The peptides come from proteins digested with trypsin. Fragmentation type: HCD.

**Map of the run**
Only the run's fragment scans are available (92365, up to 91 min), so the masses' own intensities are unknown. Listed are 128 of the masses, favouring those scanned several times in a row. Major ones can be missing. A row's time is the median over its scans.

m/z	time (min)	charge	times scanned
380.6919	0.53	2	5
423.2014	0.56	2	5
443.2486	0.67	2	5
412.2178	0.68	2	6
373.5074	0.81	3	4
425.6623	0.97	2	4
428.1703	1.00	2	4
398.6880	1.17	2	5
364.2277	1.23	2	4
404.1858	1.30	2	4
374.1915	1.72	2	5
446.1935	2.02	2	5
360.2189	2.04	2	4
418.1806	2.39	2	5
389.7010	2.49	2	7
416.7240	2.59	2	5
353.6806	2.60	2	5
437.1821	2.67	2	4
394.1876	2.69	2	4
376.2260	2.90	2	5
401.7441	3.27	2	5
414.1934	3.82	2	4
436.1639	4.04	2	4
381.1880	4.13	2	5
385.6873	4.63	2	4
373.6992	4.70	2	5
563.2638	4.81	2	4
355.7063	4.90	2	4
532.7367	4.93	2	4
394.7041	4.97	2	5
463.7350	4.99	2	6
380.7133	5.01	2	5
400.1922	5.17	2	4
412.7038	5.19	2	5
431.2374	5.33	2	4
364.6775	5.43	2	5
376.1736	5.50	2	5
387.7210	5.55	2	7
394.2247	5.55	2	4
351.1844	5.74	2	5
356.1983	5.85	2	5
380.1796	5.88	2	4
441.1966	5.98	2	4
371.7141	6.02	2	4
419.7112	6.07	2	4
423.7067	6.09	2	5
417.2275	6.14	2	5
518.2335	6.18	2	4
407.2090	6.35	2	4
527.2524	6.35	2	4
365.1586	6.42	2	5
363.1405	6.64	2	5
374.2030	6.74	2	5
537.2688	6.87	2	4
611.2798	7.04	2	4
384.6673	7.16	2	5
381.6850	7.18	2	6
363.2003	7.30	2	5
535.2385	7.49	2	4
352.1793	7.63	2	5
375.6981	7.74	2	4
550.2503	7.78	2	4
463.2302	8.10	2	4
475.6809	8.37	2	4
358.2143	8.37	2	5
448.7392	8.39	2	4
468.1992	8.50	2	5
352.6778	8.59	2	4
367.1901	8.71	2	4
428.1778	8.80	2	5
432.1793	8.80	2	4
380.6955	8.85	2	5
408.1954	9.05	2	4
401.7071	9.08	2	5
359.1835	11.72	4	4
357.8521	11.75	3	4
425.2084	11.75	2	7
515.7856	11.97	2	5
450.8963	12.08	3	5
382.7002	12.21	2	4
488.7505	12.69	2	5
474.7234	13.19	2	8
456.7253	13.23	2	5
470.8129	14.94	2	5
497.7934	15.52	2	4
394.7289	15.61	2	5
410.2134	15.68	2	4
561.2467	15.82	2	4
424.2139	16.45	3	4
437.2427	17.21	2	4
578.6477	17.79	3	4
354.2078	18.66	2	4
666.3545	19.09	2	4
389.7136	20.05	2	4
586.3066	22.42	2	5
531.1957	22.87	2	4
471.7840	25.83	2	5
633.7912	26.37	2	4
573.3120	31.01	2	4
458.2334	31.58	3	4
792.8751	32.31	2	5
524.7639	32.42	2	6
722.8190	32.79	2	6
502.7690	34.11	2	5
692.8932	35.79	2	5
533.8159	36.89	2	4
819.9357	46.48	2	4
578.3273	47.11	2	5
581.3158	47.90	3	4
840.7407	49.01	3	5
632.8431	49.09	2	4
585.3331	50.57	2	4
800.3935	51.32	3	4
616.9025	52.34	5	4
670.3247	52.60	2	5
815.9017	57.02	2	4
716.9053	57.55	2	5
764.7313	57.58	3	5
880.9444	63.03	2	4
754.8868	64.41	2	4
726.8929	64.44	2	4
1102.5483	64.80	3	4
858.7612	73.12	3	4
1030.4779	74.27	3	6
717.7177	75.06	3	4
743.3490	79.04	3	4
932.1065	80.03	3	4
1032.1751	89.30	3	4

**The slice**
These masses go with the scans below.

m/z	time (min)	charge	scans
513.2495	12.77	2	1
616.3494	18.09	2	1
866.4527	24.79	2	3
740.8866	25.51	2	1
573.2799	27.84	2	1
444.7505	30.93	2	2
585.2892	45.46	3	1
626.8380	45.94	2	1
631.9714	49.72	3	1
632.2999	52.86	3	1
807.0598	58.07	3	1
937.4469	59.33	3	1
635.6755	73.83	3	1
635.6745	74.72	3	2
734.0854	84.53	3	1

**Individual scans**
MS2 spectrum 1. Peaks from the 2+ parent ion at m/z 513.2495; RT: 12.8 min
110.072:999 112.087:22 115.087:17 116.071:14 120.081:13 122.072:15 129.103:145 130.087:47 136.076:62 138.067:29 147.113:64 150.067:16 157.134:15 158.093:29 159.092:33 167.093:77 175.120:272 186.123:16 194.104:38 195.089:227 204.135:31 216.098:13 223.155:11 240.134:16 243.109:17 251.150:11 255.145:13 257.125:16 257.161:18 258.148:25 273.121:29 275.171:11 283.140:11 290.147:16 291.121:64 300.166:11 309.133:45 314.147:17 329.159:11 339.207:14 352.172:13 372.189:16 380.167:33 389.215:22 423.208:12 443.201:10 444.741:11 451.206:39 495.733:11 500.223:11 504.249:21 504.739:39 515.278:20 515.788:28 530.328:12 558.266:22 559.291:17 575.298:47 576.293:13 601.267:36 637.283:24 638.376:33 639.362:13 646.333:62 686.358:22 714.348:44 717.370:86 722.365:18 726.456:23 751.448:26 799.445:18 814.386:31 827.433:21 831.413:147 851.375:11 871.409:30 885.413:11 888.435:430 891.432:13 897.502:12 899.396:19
Best hit: HGNAAWVDR
Probability: 0.99
What each peak is: 175.120 is y1, 290.147 is y2, 389.215 is y3, 575.298 is y4, 646.333 is y5, 717.370 is y6, 831.413 is y7, 888.435 is y8, 195.089 is b2, 309.133 is b3, 380.167 is b4, 451.206 is b5, 637.283 is b6, 851.375 is b8, 158.093 is y1-NH3, 273.121 is y2-NH3, 372.189 is y3-NH3, 558.266 is y4-NH3, 814.386 is y7-NH3, 871.409 is y8-NH3, 291.121 is b3-H2O, 167.093 is a2, 352.172 is a4, 423.208 is a5, 504.249 is precursor-H2O²⁺, 504.739 is precursor-NH3²⁺, 243.109 is int GNA, 257.125 is int NAA, 314.147 is int GNAA, 329.159 is int AAW, 110.072 is imm. H, 112.087 is imm. R-NH3, 159.092 is imm. W
Looks chimeric with: KGNPVAAIQK (2+, m/z 513.31): 147.113 is y1, 186.123 is b2, 275.171 is y2, 300.166 is b3, 530.328 is y5, 726.456 is y7, 751.448 is b8

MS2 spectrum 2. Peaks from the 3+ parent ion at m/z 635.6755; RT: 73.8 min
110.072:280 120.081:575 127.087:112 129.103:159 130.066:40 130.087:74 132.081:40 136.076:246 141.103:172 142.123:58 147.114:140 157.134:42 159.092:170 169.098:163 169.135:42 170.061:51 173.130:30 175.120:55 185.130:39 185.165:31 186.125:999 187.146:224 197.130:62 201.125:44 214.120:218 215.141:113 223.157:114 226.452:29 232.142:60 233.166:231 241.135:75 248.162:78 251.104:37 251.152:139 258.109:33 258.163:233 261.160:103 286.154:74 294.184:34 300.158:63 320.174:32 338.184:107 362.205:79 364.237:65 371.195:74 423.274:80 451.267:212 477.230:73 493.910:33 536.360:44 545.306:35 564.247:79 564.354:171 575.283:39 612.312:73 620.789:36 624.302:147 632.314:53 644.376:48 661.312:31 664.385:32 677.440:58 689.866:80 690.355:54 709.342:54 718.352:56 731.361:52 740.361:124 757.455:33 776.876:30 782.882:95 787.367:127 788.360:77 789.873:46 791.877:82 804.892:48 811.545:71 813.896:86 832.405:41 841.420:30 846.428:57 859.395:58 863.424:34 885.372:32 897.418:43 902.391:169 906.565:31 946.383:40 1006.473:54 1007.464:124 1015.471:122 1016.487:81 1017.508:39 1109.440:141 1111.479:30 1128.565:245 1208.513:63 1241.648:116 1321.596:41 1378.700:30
Best hit: NVLSLHILLDYFDNTK
Probability: 0.99
What each peak is: 147.114 is y1, 248.162 is y2, 362.205 is y3, 477.230 is y4, 624.302 is y5, 787.367 is y6, 902.391 is y7, 1015.471 is y8, 1128.565 is y9, 1241.648 is y10, 1378.700 is y11, 689.866 is y11²⁺, 214.120 is b2, 664.385 is b6, 129.103 is y1-H2O, 130.087 is y1-NH3, 885.372 is y7-NH3, 186.125 is a2, 173.130 is int LS-CO, 201.125 is int LS, 223.157 is int LH-CO, 251.152 is int LH, 320.174 is int SLH-H2O, 338.184 is int SLH, 364.237 is int LHI, 451.267 is int LSLH, 110.072 is imm. H, 120.081 is imm. F, 136.076 is imm. Y

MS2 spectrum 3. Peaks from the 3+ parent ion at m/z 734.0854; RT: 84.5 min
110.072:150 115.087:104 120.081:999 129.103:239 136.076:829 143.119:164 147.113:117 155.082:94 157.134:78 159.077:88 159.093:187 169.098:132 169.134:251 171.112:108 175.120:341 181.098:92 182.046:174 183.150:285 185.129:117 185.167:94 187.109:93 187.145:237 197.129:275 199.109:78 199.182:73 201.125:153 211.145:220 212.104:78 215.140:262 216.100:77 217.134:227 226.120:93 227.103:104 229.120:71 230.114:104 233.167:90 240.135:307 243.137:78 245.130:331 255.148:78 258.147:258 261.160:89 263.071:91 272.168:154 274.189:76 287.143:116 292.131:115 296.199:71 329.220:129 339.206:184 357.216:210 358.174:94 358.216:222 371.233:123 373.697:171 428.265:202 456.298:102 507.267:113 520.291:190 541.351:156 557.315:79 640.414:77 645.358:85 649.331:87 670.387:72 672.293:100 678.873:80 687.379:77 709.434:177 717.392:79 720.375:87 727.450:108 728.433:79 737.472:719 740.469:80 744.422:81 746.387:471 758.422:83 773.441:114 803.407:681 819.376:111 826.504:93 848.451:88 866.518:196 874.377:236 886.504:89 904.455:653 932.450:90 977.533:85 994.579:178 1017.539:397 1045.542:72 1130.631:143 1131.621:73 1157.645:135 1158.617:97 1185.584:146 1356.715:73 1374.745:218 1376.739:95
Best hit: VSAVVTLGVPFLLTGPETFPR
Probability: 0.99
What each peak is: 175.120 is y1, 272.168 is y2, 520.291 is y4, 649.331 is y5, 746.387 is y6, 373.697 is y6²⁺, 803.407 is y7, 904.455 is y8, 1017.539 is y9, 1130.631 is y10, 1374.745 is y12, 187.109 is b2, 258.147 is b3, 357.216 is b4, 826.504 is b9, 255.148 is y2-NH3, 678.873 is y12-H2O²⁺, 169.098 is b2-H2O, 240.135 is b3-H2O, 339.206 is b4-H2O, 709.434 is b8-H2O, 329.220 is a4, 358.216 is int PFL, 371.233 is int AVVT, 120.081 is imm. F

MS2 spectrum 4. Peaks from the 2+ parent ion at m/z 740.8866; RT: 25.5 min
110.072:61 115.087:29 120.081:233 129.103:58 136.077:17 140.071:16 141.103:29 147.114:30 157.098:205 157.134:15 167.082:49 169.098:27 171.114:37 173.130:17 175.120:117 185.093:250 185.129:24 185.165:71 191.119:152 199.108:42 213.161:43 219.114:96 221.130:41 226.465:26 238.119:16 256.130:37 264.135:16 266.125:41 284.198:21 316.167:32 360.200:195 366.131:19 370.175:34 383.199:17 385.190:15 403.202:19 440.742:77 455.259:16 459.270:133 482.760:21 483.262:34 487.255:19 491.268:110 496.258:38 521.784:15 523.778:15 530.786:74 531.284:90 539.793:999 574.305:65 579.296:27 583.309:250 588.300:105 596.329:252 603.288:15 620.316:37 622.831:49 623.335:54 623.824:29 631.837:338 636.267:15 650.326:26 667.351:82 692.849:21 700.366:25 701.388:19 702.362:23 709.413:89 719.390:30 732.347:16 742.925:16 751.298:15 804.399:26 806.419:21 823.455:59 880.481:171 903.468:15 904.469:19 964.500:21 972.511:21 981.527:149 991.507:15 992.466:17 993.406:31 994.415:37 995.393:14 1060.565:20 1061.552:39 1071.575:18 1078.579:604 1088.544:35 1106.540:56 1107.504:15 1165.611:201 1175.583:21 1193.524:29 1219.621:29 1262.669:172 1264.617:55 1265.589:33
Best hit: FAPSPTGNLHVGGAR
Probability: 0.99
What each peak is: 175.120 is y1, 360.200 is y4, 459.270 is y5, 596.329 is y6, 709.413 is y7, 823.455 is y8, 880.481 is y9, 440.742 is y9²⁺, 981.527 is y10, 491.268 is y10²⁺, 1078.579 is y11, 539.793 is y11²⁺, 1165.611 is y12, 583.309 is y12²⁺, 1262.669 is y13, 631.837 is y13²⁺, 667.351 is y14²⁺, 219.114 is b2, 316.167 is b3, 403.202 is b4, 964.500 is y10-NH3, 1060.565 is y11-H2O, 1061.552 is y11-NH3, 530.786 is y11-H2O²⁺, 531.284 is y11-NH3²⁺, 574.305 is y12-H2O²⁺, 622.831 is y13-H2O²⁺, 385.190 is b4-H2O, 191.119 is a2, 129.103 is int VG-CO, 141.103 is int AP-CO, 157.098 is int VG, 167.082 is int PS-H2O, 169.098 is int AP, 171.114 is int PT-CO, 185.093 is int PS, 199.108 is int PT, 238.119 is int APS-H2O, 256.130 is int APS, 370.175 is int PTGN, 483.262 is int PTGNL, 620.316 is int PTGNLH, 110.072 is imm. H, 120.081 is imm. F, 623.335 is y13-H2O²⁺ isotope

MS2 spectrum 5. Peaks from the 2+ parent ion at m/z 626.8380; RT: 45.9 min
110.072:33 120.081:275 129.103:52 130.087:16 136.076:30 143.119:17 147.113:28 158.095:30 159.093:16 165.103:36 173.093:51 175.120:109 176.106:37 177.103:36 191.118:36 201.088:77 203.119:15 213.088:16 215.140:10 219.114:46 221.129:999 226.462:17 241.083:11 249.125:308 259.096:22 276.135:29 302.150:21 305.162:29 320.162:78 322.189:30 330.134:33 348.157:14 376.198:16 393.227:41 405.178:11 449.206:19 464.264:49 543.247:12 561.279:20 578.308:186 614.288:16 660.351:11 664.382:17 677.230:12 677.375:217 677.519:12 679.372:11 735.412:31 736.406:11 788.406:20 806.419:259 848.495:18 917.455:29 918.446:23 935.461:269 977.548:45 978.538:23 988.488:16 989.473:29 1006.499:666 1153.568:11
Best hit: FQELAAIYAAR
Probability: 0.60
Also possible: LEM[+15.9949]KWRAFR - 0.05; anything else - 0.35
What each peak is (best match): 175.120 is y1, 664.382 is y6, 735.412 is y7, 848.495 is y8, 977.548 is y9, 276.135 is b2, 405.178 is b3, 158.095 is y1-NH3, 120.081 is imm. F, 136.076 is imm. Y

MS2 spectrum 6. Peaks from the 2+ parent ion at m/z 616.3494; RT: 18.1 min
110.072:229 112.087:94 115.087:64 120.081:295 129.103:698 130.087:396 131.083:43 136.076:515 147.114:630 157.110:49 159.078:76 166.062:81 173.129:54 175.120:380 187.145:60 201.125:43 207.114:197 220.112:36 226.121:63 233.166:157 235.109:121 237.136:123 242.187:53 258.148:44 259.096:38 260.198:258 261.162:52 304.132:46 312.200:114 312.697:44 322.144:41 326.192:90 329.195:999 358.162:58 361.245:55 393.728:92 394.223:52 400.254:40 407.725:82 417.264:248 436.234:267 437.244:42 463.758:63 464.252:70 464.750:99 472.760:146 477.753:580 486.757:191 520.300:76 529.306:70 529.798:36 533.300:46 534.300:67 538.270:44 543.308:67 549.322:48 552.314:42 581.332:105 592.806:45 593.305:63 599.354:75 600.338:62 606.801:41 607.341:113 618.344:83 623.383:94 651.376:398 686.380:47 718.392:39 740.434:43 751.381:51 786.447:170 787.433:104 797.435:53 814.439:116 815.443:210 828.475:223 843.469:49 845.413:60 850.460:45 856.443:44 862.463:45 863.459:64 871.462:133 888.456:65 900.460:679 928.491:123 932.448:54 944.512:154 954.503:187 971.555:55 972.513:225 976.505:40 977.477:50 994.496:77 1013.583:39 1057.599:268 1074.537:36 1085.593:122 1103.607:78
Best hit: FLRPHYGTLK
Probability: 0.99
What each peak is: 147.114 is y1, 260.198 is y2, 361.245 is y3, 581.332 is y5, 718.392 is y6, 815.443 is y7, 971.555 is y8, 261.162 is b2, 417.264 is b3, 651.376 is b5, 326.192 is b5²⁺, 814.439 is b6, 407.725 is b6²⁺, 871.462 is b7, 436.234 is b7²⁺, 972.513 is b8, 486.757 is b8²⁺, 1085.593 is b9, 129.103 is y1-H2O, 130.087 is y1-NH3, 242.187 is y2-H2O, 400.254 is y4-H2O, 797.435 is y7-H2O, 954.503 is b8-H2O, 477.753 is b8-H2O²⁺, 534.300 is b9-H2O²⁺, 233.166 is a2, 623.383 is a5, 786.447 is a6, 843.469 is a7, 944.512 is a8, 1057.599 is a9, 131.083 is int GT-CO, 159.078 is int GT, 304.132 is int YGT-H2O, 322.144 is int YGT, 110.072 is imm. H, 112.087 is imm. R-NH3, 120.081 is imm. F, 136.076 is imm. Y

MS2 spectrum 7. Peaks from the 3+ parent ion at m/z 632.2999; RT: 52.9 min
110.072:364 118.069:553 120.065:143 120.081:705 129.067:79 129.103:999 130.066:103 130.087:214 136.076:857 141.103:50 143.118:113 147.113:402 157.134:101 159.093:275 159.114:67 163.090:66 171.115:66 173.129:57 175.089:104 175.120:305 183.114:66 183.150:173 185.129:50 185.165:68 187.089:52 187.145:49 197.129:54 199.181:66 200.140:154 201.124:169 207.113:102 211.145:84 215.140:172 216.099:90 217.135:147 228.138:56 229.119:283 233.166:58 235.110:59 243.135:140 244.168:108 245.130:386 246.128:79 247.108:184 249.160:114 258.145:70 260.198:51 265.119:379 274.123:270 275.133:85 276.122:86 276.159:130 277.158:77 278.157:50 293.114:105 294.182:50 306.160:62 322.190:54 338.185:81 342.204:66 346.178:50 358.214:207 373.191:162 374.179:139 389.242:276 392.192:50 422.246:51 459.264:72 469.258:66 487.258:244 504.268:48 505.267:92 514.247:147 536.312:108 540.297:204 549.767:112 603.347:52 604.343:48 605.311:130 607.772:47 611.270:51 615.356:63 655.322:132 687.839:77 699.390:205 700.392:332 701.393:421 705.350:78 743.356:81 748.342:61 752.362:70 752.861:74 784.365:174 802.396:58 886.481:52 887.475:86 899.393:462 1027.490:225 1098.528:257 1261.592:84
Best hit: Q[+0.9840]YVELYAKDEDAFFR
Probability: 0.85
Also possible: anything else - 0.15
What each peak is: 175.120 is y1, 322.190 is y2, 469.258 is y3, 540.297 is y4, 655.322 is y5, 784.365 is y6, 899.393 is y7, 1027.490 is y8, 514.247 is y8²⁺, 1098.528 is y9, 549.767 is y9²⁺, 1261.592 is y10, 687.839 is y11²⁺, 752.362 is y12²⁺, 293.114 is b2, 743.356 is y12-H2O²⁺, 265.119 is a2, 342.204 is int VEL, 505.267 is int YVEL, 120.081 is imm. F, 136.076 is imm. Y, 752.861 is y12²⁺ isotope

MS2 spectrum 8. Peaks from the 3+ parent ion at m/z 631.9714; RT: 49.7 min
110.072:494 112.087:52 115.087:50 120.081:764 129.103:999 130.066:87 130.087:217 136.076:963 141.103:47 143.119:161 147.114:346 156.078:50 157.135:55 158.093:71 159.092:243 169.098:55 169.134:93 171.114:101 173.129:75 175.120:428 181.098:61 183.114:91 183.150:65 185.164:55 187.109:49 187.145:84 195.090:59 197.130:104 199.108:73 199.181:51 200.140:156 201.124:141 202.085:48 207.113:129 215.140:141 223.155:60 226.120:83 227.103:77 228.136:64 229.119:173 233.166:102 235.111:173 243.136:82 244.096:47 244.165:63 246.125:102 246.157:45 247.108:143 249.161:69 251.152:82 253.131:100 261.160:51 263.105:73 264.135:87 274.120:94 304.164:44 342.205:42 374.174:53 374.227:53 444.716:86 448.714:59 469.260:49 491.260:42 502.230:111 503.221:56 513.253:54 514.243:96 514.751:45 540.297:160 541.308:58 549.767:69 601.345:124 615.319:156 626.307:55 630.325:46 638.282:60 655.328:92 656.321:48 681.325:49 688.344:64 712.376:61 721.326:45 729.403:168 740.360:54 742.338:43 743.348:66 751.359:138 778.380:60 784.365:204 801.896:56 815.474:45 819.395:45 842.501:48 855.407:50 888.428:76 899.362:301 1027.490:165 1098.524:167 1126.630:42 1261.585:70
Relative to scan 7, the neutral mass is about 0.99 Da lighter. The peaks in common include scan 7's y4, y5, y6, y8, y8²⁺, y9, y9²⁺ and y10.
Best hit: QYVELYAKDEDAFFR
Probability: 0.99
What each peak is: 175.120 is y1, 469.260 is y3, 540.297 is y4, 655.328 is y5, 784.365 is y6, 1027.490 is y8, 514.243 is y8²⁺, 1098.524 is y9, 549.767 is y9²⁺, 1261.585 is y10, 801.896 is y13²⁺, 158.093 is y1-NH3, 743.348 is y12-H2O²⁺, 274.120 is b2-H2O, 374.174 is b3-NH3, 502.230 is b4-H2O, 503.221 is b4-NH3, 615.319 is b5-H2O, 778.380 is b6-H2O, 264.135 is a2, 626.307 is precursor-NH3³⁺, 342.205 is int VEL, 112.087 is imm. R-NH3, 120.081 is imm. F, 136.076 is imm. Y

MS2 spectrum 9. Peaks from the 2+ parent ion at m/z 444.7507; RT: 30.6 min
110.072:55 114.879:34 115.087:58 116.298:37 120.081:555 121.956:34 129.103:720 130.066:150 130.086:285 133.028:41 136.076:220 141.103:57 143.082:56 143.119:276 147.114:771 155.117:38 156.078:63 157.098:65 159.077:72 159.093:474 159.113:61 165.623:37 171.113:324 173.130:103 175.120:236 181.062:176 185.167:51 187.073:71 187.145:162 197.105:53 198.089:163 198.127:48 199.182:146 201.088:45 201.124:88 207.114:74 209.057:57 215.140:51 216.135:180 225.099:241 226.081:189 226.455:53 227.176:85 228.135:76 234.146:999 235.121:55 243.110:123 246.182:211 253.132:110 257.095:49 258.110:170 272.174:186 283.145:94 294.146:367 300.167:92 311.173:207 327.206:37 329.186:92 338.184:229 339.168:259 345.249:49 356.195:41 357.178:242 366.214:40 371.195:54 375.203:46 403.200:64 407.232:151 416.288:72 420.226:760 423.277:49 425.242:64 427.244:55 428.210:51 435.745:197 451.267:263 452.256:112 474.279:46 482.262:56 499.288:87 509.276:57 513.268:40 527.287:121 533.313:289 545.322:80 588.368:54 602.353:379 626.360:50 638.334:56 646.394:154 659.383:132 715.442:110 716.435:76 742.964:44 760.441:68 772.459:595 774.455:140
Best hit: QNLLWSK
Probability: 0.98
What each peak is: 147.114 is y1, 234.146 is y2, 420.226 is y3, 533.313 is y4, 646.394 is y5, 760.441 is y6, 243.110 is b2, 356.195 is b3, 129.103 is y1-H2O, 130.086 is y1-NH3, 216.135 is y2-H2O, 403.200 is y3-NH3, 225.099 is b2-H2O, 226.081 is b2-NH3, 338.184 is b3-H2O, 339.168 is b3-NH3, 451.267 is b4-H2O, 452.256 is b4-NH3, 638.334 is b5-NH3, 435.745 is precursor-H2O²⁺, 159.093 is imm. W

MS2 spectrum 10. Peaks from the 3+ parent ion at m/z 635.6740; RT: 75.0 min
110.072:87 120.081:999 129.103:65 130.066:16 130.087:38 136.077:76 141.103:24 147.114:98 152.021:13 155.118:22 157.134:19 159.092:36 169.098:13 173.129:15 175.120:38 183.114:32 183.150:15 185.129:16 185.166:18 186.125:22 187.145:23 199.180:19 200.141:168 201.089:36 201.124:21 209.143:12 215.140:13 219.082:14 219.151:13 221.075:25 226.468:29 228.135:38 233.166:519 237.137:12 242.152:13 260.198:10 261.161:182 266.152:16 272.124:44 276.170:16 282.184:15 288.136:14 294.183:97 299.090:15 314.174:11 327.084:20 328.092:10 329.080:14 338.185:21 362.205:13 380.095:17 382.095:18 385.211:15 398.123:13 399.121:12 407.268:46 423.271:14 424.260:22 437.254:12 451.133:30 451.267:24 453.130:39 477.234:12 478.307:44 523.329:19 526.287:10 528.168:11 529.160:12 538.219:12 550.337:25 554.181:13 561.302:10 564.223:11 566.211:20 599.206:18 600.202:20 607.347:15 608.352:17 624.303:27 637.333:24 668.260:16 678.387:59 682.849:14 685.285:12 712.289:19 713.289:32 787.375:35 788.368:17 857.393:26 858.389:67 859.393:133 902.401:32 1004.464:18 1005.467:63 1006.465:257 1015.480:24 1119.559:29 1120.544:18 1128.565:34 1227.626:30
The same precursor as scan 2. The peaks in common include scan 2's y1, y3, y4, y5, y7, y8 and y9.
Best hit: NVLSLHILLDYFDNTK
Probability: 0.98
What each peak is: 147.114 is y1, 362.205 is y3, 477.234 is y4, 624.303 is y5, 902.401 is y7, 1015.480 is y8, 1128.565 is y9, 129.103 is y1-H2O, 130.087 is y1-NH3, 186.125 is a2, 338.185 is int SLH, 451.267 is int LSLH, 110.072 is imm. H, 120.081 is imm. F, 136.077 is imm. Y

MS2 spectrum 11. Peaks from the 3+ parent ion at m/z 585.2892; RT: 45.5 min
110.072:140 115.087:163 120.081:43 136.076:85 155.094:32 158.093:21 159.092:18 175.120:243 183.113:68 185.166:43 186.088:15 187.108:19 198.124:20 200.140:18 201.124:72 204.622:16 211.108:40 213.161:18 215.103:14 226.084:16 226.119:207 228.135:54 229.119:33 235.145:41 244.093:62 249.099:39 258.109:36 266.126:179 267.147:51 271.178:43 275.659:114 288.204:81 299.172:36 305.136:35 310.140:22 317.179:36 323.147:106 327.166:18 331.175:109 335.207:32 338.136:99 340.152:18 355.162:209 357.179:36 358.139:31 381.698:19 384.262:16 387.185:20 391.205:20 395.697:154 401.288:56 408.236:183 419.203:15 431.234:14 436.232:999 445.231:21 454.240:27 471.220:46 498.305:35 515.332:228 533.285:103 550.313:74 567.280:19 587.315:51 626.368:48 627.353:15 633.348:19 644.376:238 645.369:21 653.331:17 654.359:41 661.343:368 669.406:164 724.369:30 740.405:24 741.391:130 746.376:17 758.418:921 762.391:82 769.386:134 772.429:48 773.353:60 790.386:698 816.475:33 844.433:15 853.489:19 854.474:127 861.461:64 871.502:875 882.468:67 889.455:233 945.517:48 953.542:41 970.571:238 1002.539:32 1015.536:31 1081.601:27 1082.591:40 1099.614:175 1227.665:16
Best hit: VYDVDFGWGKPESVR
Probability: 0.90
What each peak is: 175.120 is y1, 587.315 is y5, 772.429 is y7, 1015.536 is y9, 746.376 is y13²⁺, 790.386 is b14²⁺, 158.093 is y1-NH3, 235.145 is a2, 120.081 is imm. F, 136.076 is imm. Y, 159.092 is imm. W

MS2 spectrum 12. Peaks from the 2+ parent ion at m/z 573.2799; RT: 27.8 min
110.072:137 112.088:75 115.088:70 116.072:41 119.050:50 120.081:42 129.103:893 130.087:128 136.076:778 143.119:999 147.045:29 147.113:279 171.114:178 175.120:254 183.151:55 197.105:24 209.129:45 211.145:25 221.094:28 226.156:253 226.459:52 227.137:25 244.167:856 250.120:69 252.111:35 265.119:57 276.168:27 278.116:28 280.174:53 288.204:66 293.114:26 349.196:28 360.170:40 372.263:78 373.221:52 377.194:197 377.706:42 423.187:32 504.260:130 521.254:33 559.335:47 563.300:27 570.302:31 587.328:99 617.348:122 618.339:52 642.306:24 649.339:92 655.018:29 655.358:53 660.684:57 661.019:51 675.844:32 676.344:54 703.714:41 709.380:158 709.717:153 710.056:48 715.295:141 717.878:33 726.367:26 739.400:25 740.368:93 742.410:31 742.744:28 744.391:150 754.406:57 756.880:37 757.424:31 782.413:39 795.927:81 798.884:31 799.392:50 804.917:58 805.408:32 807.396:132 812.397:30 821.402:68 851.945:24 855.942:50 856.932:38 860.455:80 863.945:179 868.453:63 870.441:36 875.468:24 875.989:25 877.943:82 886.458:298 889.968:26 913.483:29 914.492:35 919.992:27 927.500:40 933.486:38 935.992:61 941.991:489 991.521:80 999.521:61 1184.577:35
Best hit: NYNHIMPTR
Probability: 0.95
What each peak is: 175.120 is y1, 276.168 is y2, 373.221 is y3, 504.260 is y4, 617.348 is y5, 754.406 is y6, 377.706 is y6²⁺, 868.453 is y7, 278.116 is b2, 642.306 is b5, 250.120 is a2, 110.072 is imm. H, 112.088 is imm. R-NH3, 136.076 is imm. Y

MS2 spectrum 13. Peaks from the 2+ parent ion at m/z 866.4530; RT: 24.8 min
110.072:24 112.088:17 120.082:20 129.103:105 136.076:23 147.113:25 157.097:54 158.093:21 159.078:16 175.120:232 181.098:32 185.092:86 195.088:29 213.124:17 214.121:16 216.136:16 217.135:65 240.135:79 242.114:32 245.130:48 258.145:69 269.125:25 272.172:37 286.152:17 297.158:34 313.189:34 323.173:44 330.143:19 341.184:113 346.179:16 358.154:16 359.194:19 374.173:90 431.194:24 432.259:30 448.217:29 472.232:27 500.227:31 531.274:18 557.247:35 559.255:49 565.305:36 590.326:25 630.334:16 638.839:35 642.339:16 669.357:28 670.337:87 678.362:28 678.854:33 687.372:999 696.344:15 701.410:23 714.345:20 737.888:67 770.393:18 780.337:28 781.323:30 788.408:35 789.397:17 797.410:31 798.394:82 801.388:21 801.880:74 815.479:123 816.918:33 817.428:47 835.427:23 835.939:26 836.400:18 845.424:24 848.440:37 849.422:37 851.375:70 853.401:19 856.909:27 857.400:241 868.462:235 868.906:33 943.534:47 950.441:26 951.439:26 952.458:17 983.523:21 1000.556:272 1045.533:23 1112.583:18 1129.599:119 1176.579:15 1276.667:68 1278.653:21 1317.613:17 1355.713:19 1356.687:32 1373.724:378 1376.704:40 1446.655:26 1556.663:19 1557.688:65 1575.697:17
Best hit: no confident match

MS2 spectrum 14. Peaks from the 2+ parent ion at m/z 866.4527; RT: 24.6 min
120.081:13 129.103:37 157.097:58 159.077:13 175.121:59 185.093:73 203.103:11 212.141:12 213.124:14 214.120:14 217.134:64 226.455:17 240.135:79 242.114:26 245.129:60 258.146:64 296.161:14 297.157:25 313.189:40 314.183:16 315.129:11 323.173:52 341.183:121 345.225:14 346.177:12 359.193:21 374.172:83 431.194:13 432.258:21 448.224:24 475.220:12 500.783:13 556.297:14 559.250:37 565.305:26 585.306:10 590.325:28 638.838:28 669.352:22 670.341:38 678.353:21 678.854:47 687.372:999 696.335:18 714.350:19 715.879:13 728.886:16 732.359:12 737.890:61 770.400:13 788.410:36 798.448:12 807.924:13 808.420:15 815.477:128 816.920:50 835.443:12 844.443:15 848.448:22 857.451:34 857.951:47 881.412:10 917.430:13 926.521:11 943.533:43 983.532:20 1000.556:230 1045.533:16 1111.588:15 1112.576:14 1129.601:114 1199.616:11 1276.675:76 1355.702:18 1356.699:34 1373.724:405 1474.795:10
Best hit: not identified

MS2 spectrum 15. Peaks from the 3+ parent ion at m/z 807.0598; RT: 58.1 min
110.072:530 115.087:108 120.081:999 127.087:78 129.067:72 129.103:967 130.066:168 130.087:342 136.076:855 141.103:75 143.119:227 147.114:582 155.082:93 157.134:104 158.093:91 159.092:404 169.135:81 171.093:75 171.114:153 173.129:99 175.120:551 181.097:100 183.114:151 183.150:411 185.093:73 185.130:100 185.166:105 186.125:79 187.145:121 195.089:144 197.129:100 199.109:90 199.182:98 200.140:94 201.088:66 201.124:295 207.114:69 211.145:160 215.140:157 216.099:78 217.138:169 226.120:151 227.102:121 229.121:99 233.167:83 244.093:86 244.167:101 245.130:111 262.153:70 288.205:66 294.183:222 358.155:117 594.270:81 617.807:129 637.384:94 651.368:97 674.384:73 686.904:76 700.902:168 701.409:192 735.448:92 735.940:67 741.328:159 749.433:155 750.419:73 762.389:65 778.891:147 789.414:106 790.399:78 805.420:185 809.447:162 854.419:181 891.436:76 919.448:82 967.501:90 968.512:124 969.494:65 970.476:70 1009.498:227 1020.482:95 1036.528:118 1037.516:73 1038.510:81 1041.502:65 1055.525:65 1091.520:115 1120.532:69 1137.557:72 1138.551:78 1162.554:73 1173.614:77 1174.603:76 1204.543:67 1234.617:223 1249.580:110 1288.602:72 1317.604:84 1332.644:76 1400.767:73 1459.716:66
Best hit: AANAHEFIISMPQGYDTLVGER
Probability: 0.99
What each peak is: 175.120 is y1, 181.097 is y3²⁺, 674.384 is y6, 789.414 is y7, 1009.498 is y9, 1137.557 is y10, 1234.617 is y11, 617.807 is y11²⁺, 594.270 is b6, 741.328 is b7, 854.419 is b8, 967.501 is b9, 158.093 is y1-NH3, 1120.532 is y10-NH3, 1036.528 is b10-H2O, 1037.516 is b10-NH3, 115.087 is a2, 110.072 is imm. H, 120.081 is imm. F, 136.076 is imm. Y, 1038.510 is b10-NH3 isotope, 1138.551 is y10 isotope

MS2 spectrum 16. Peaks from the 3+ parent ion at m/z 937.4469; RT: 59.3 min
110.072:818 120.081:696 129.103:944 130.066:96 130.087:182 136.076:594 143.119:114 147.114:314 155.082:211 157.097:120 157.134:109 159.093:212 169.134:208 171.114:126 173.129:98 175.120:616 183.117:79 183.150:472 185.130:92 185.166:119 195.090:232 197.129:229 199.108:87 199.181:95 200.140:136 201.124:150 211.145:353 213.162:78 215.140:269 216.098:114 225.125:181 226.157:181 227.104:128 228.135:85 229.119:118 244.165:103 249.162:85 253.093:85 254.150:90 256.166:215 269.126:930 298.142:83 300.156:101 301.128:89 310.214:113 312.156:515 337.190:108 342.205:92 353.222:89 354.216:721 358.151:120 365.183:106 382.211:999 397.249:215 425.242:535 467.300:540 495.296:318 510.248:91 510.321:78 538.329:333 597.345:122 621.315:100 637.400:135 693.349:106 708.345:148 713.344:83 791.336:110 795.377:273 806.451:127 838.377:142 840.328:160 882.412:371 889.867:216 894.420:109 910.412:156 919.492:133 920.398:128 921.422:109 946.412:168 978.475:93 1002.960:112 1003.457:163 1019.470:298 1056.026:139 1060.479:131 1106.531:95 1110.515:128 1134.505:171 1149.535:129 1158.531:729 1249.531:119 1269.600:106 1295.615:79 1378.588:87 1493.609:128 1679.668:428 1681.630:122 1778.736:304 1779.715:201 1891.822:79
Best hit: IPGNIPVDIIVGEDEDDHSSSGQNFR
Probability: 0.99
What each peak is: 175.120 is y1, 621.315 is y5, 708.345 is y6, 795.377 is y7, 882.412 is y8, 1019.470 is y9, 510.248 is y9²⁺, 1134.505 is y10, 1249.531 is y11, 1378.588 is y12, 1493.609 is y13, 1679.668 is y15, 840.328 is y15²⁺, 1778.736 is y16, 889.867 is y16²⁺, 1891.822 is y17, 946.412 is y17²⁺, 1002.960 is y18²⁺, 1060.479 is y19²⁺, 1158.531 is y21²⁺, 211.145 is b2, 382.211 is b4, 495.296 is b5, 806.451 is b8, 1149.535 is y21-H2O²⁺, 365.183 is b4-NH3, 183.150 is a2, 354.216 is a4, 467.300 is a5, 269.126 is int PGN, 310.214 is int IPV, 312.156 is int PVD, 342.205 is int DII, 425.242 is int IPVD, 538.329 is int PVDII, 637.400 is int PVDIIV, 110.072 is imm. H, 120.081 is imm. F, 1003.457 is y18²⁺ isotope

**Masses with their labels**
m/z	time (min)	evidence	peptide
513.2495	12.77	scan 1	HGNAAWVDR
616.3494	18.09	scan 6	FLRPHYGTLK
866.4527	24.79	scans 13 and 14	unlabelled
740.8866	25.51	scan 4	FAPSPTGNLHVGGAR
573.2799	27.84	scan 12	NYNHIMPTR
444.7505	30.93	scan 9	QNLLWSK
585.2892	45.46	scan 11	VYDVDFGWGKPESVR
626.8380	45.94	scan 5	FQELAAIYAAR (uncertain)
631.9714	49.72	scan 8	QYVELYAKDEDAFFR
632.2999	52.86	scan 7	Q[+0.9840]YVELYAKDEDAFFR
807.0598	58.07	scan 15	AANAHEFIISMPQGYDTLVGER
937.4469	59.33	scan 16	IPGNIPVDIIVGEDEDDHSSSGQNFR
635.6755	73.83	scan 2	NVLSLHILLDYFDNTK
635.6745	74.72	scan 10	NVLSLHILLDYFDNTK
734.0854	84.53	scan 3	VSAVVTLGVPFLLTGPETFPR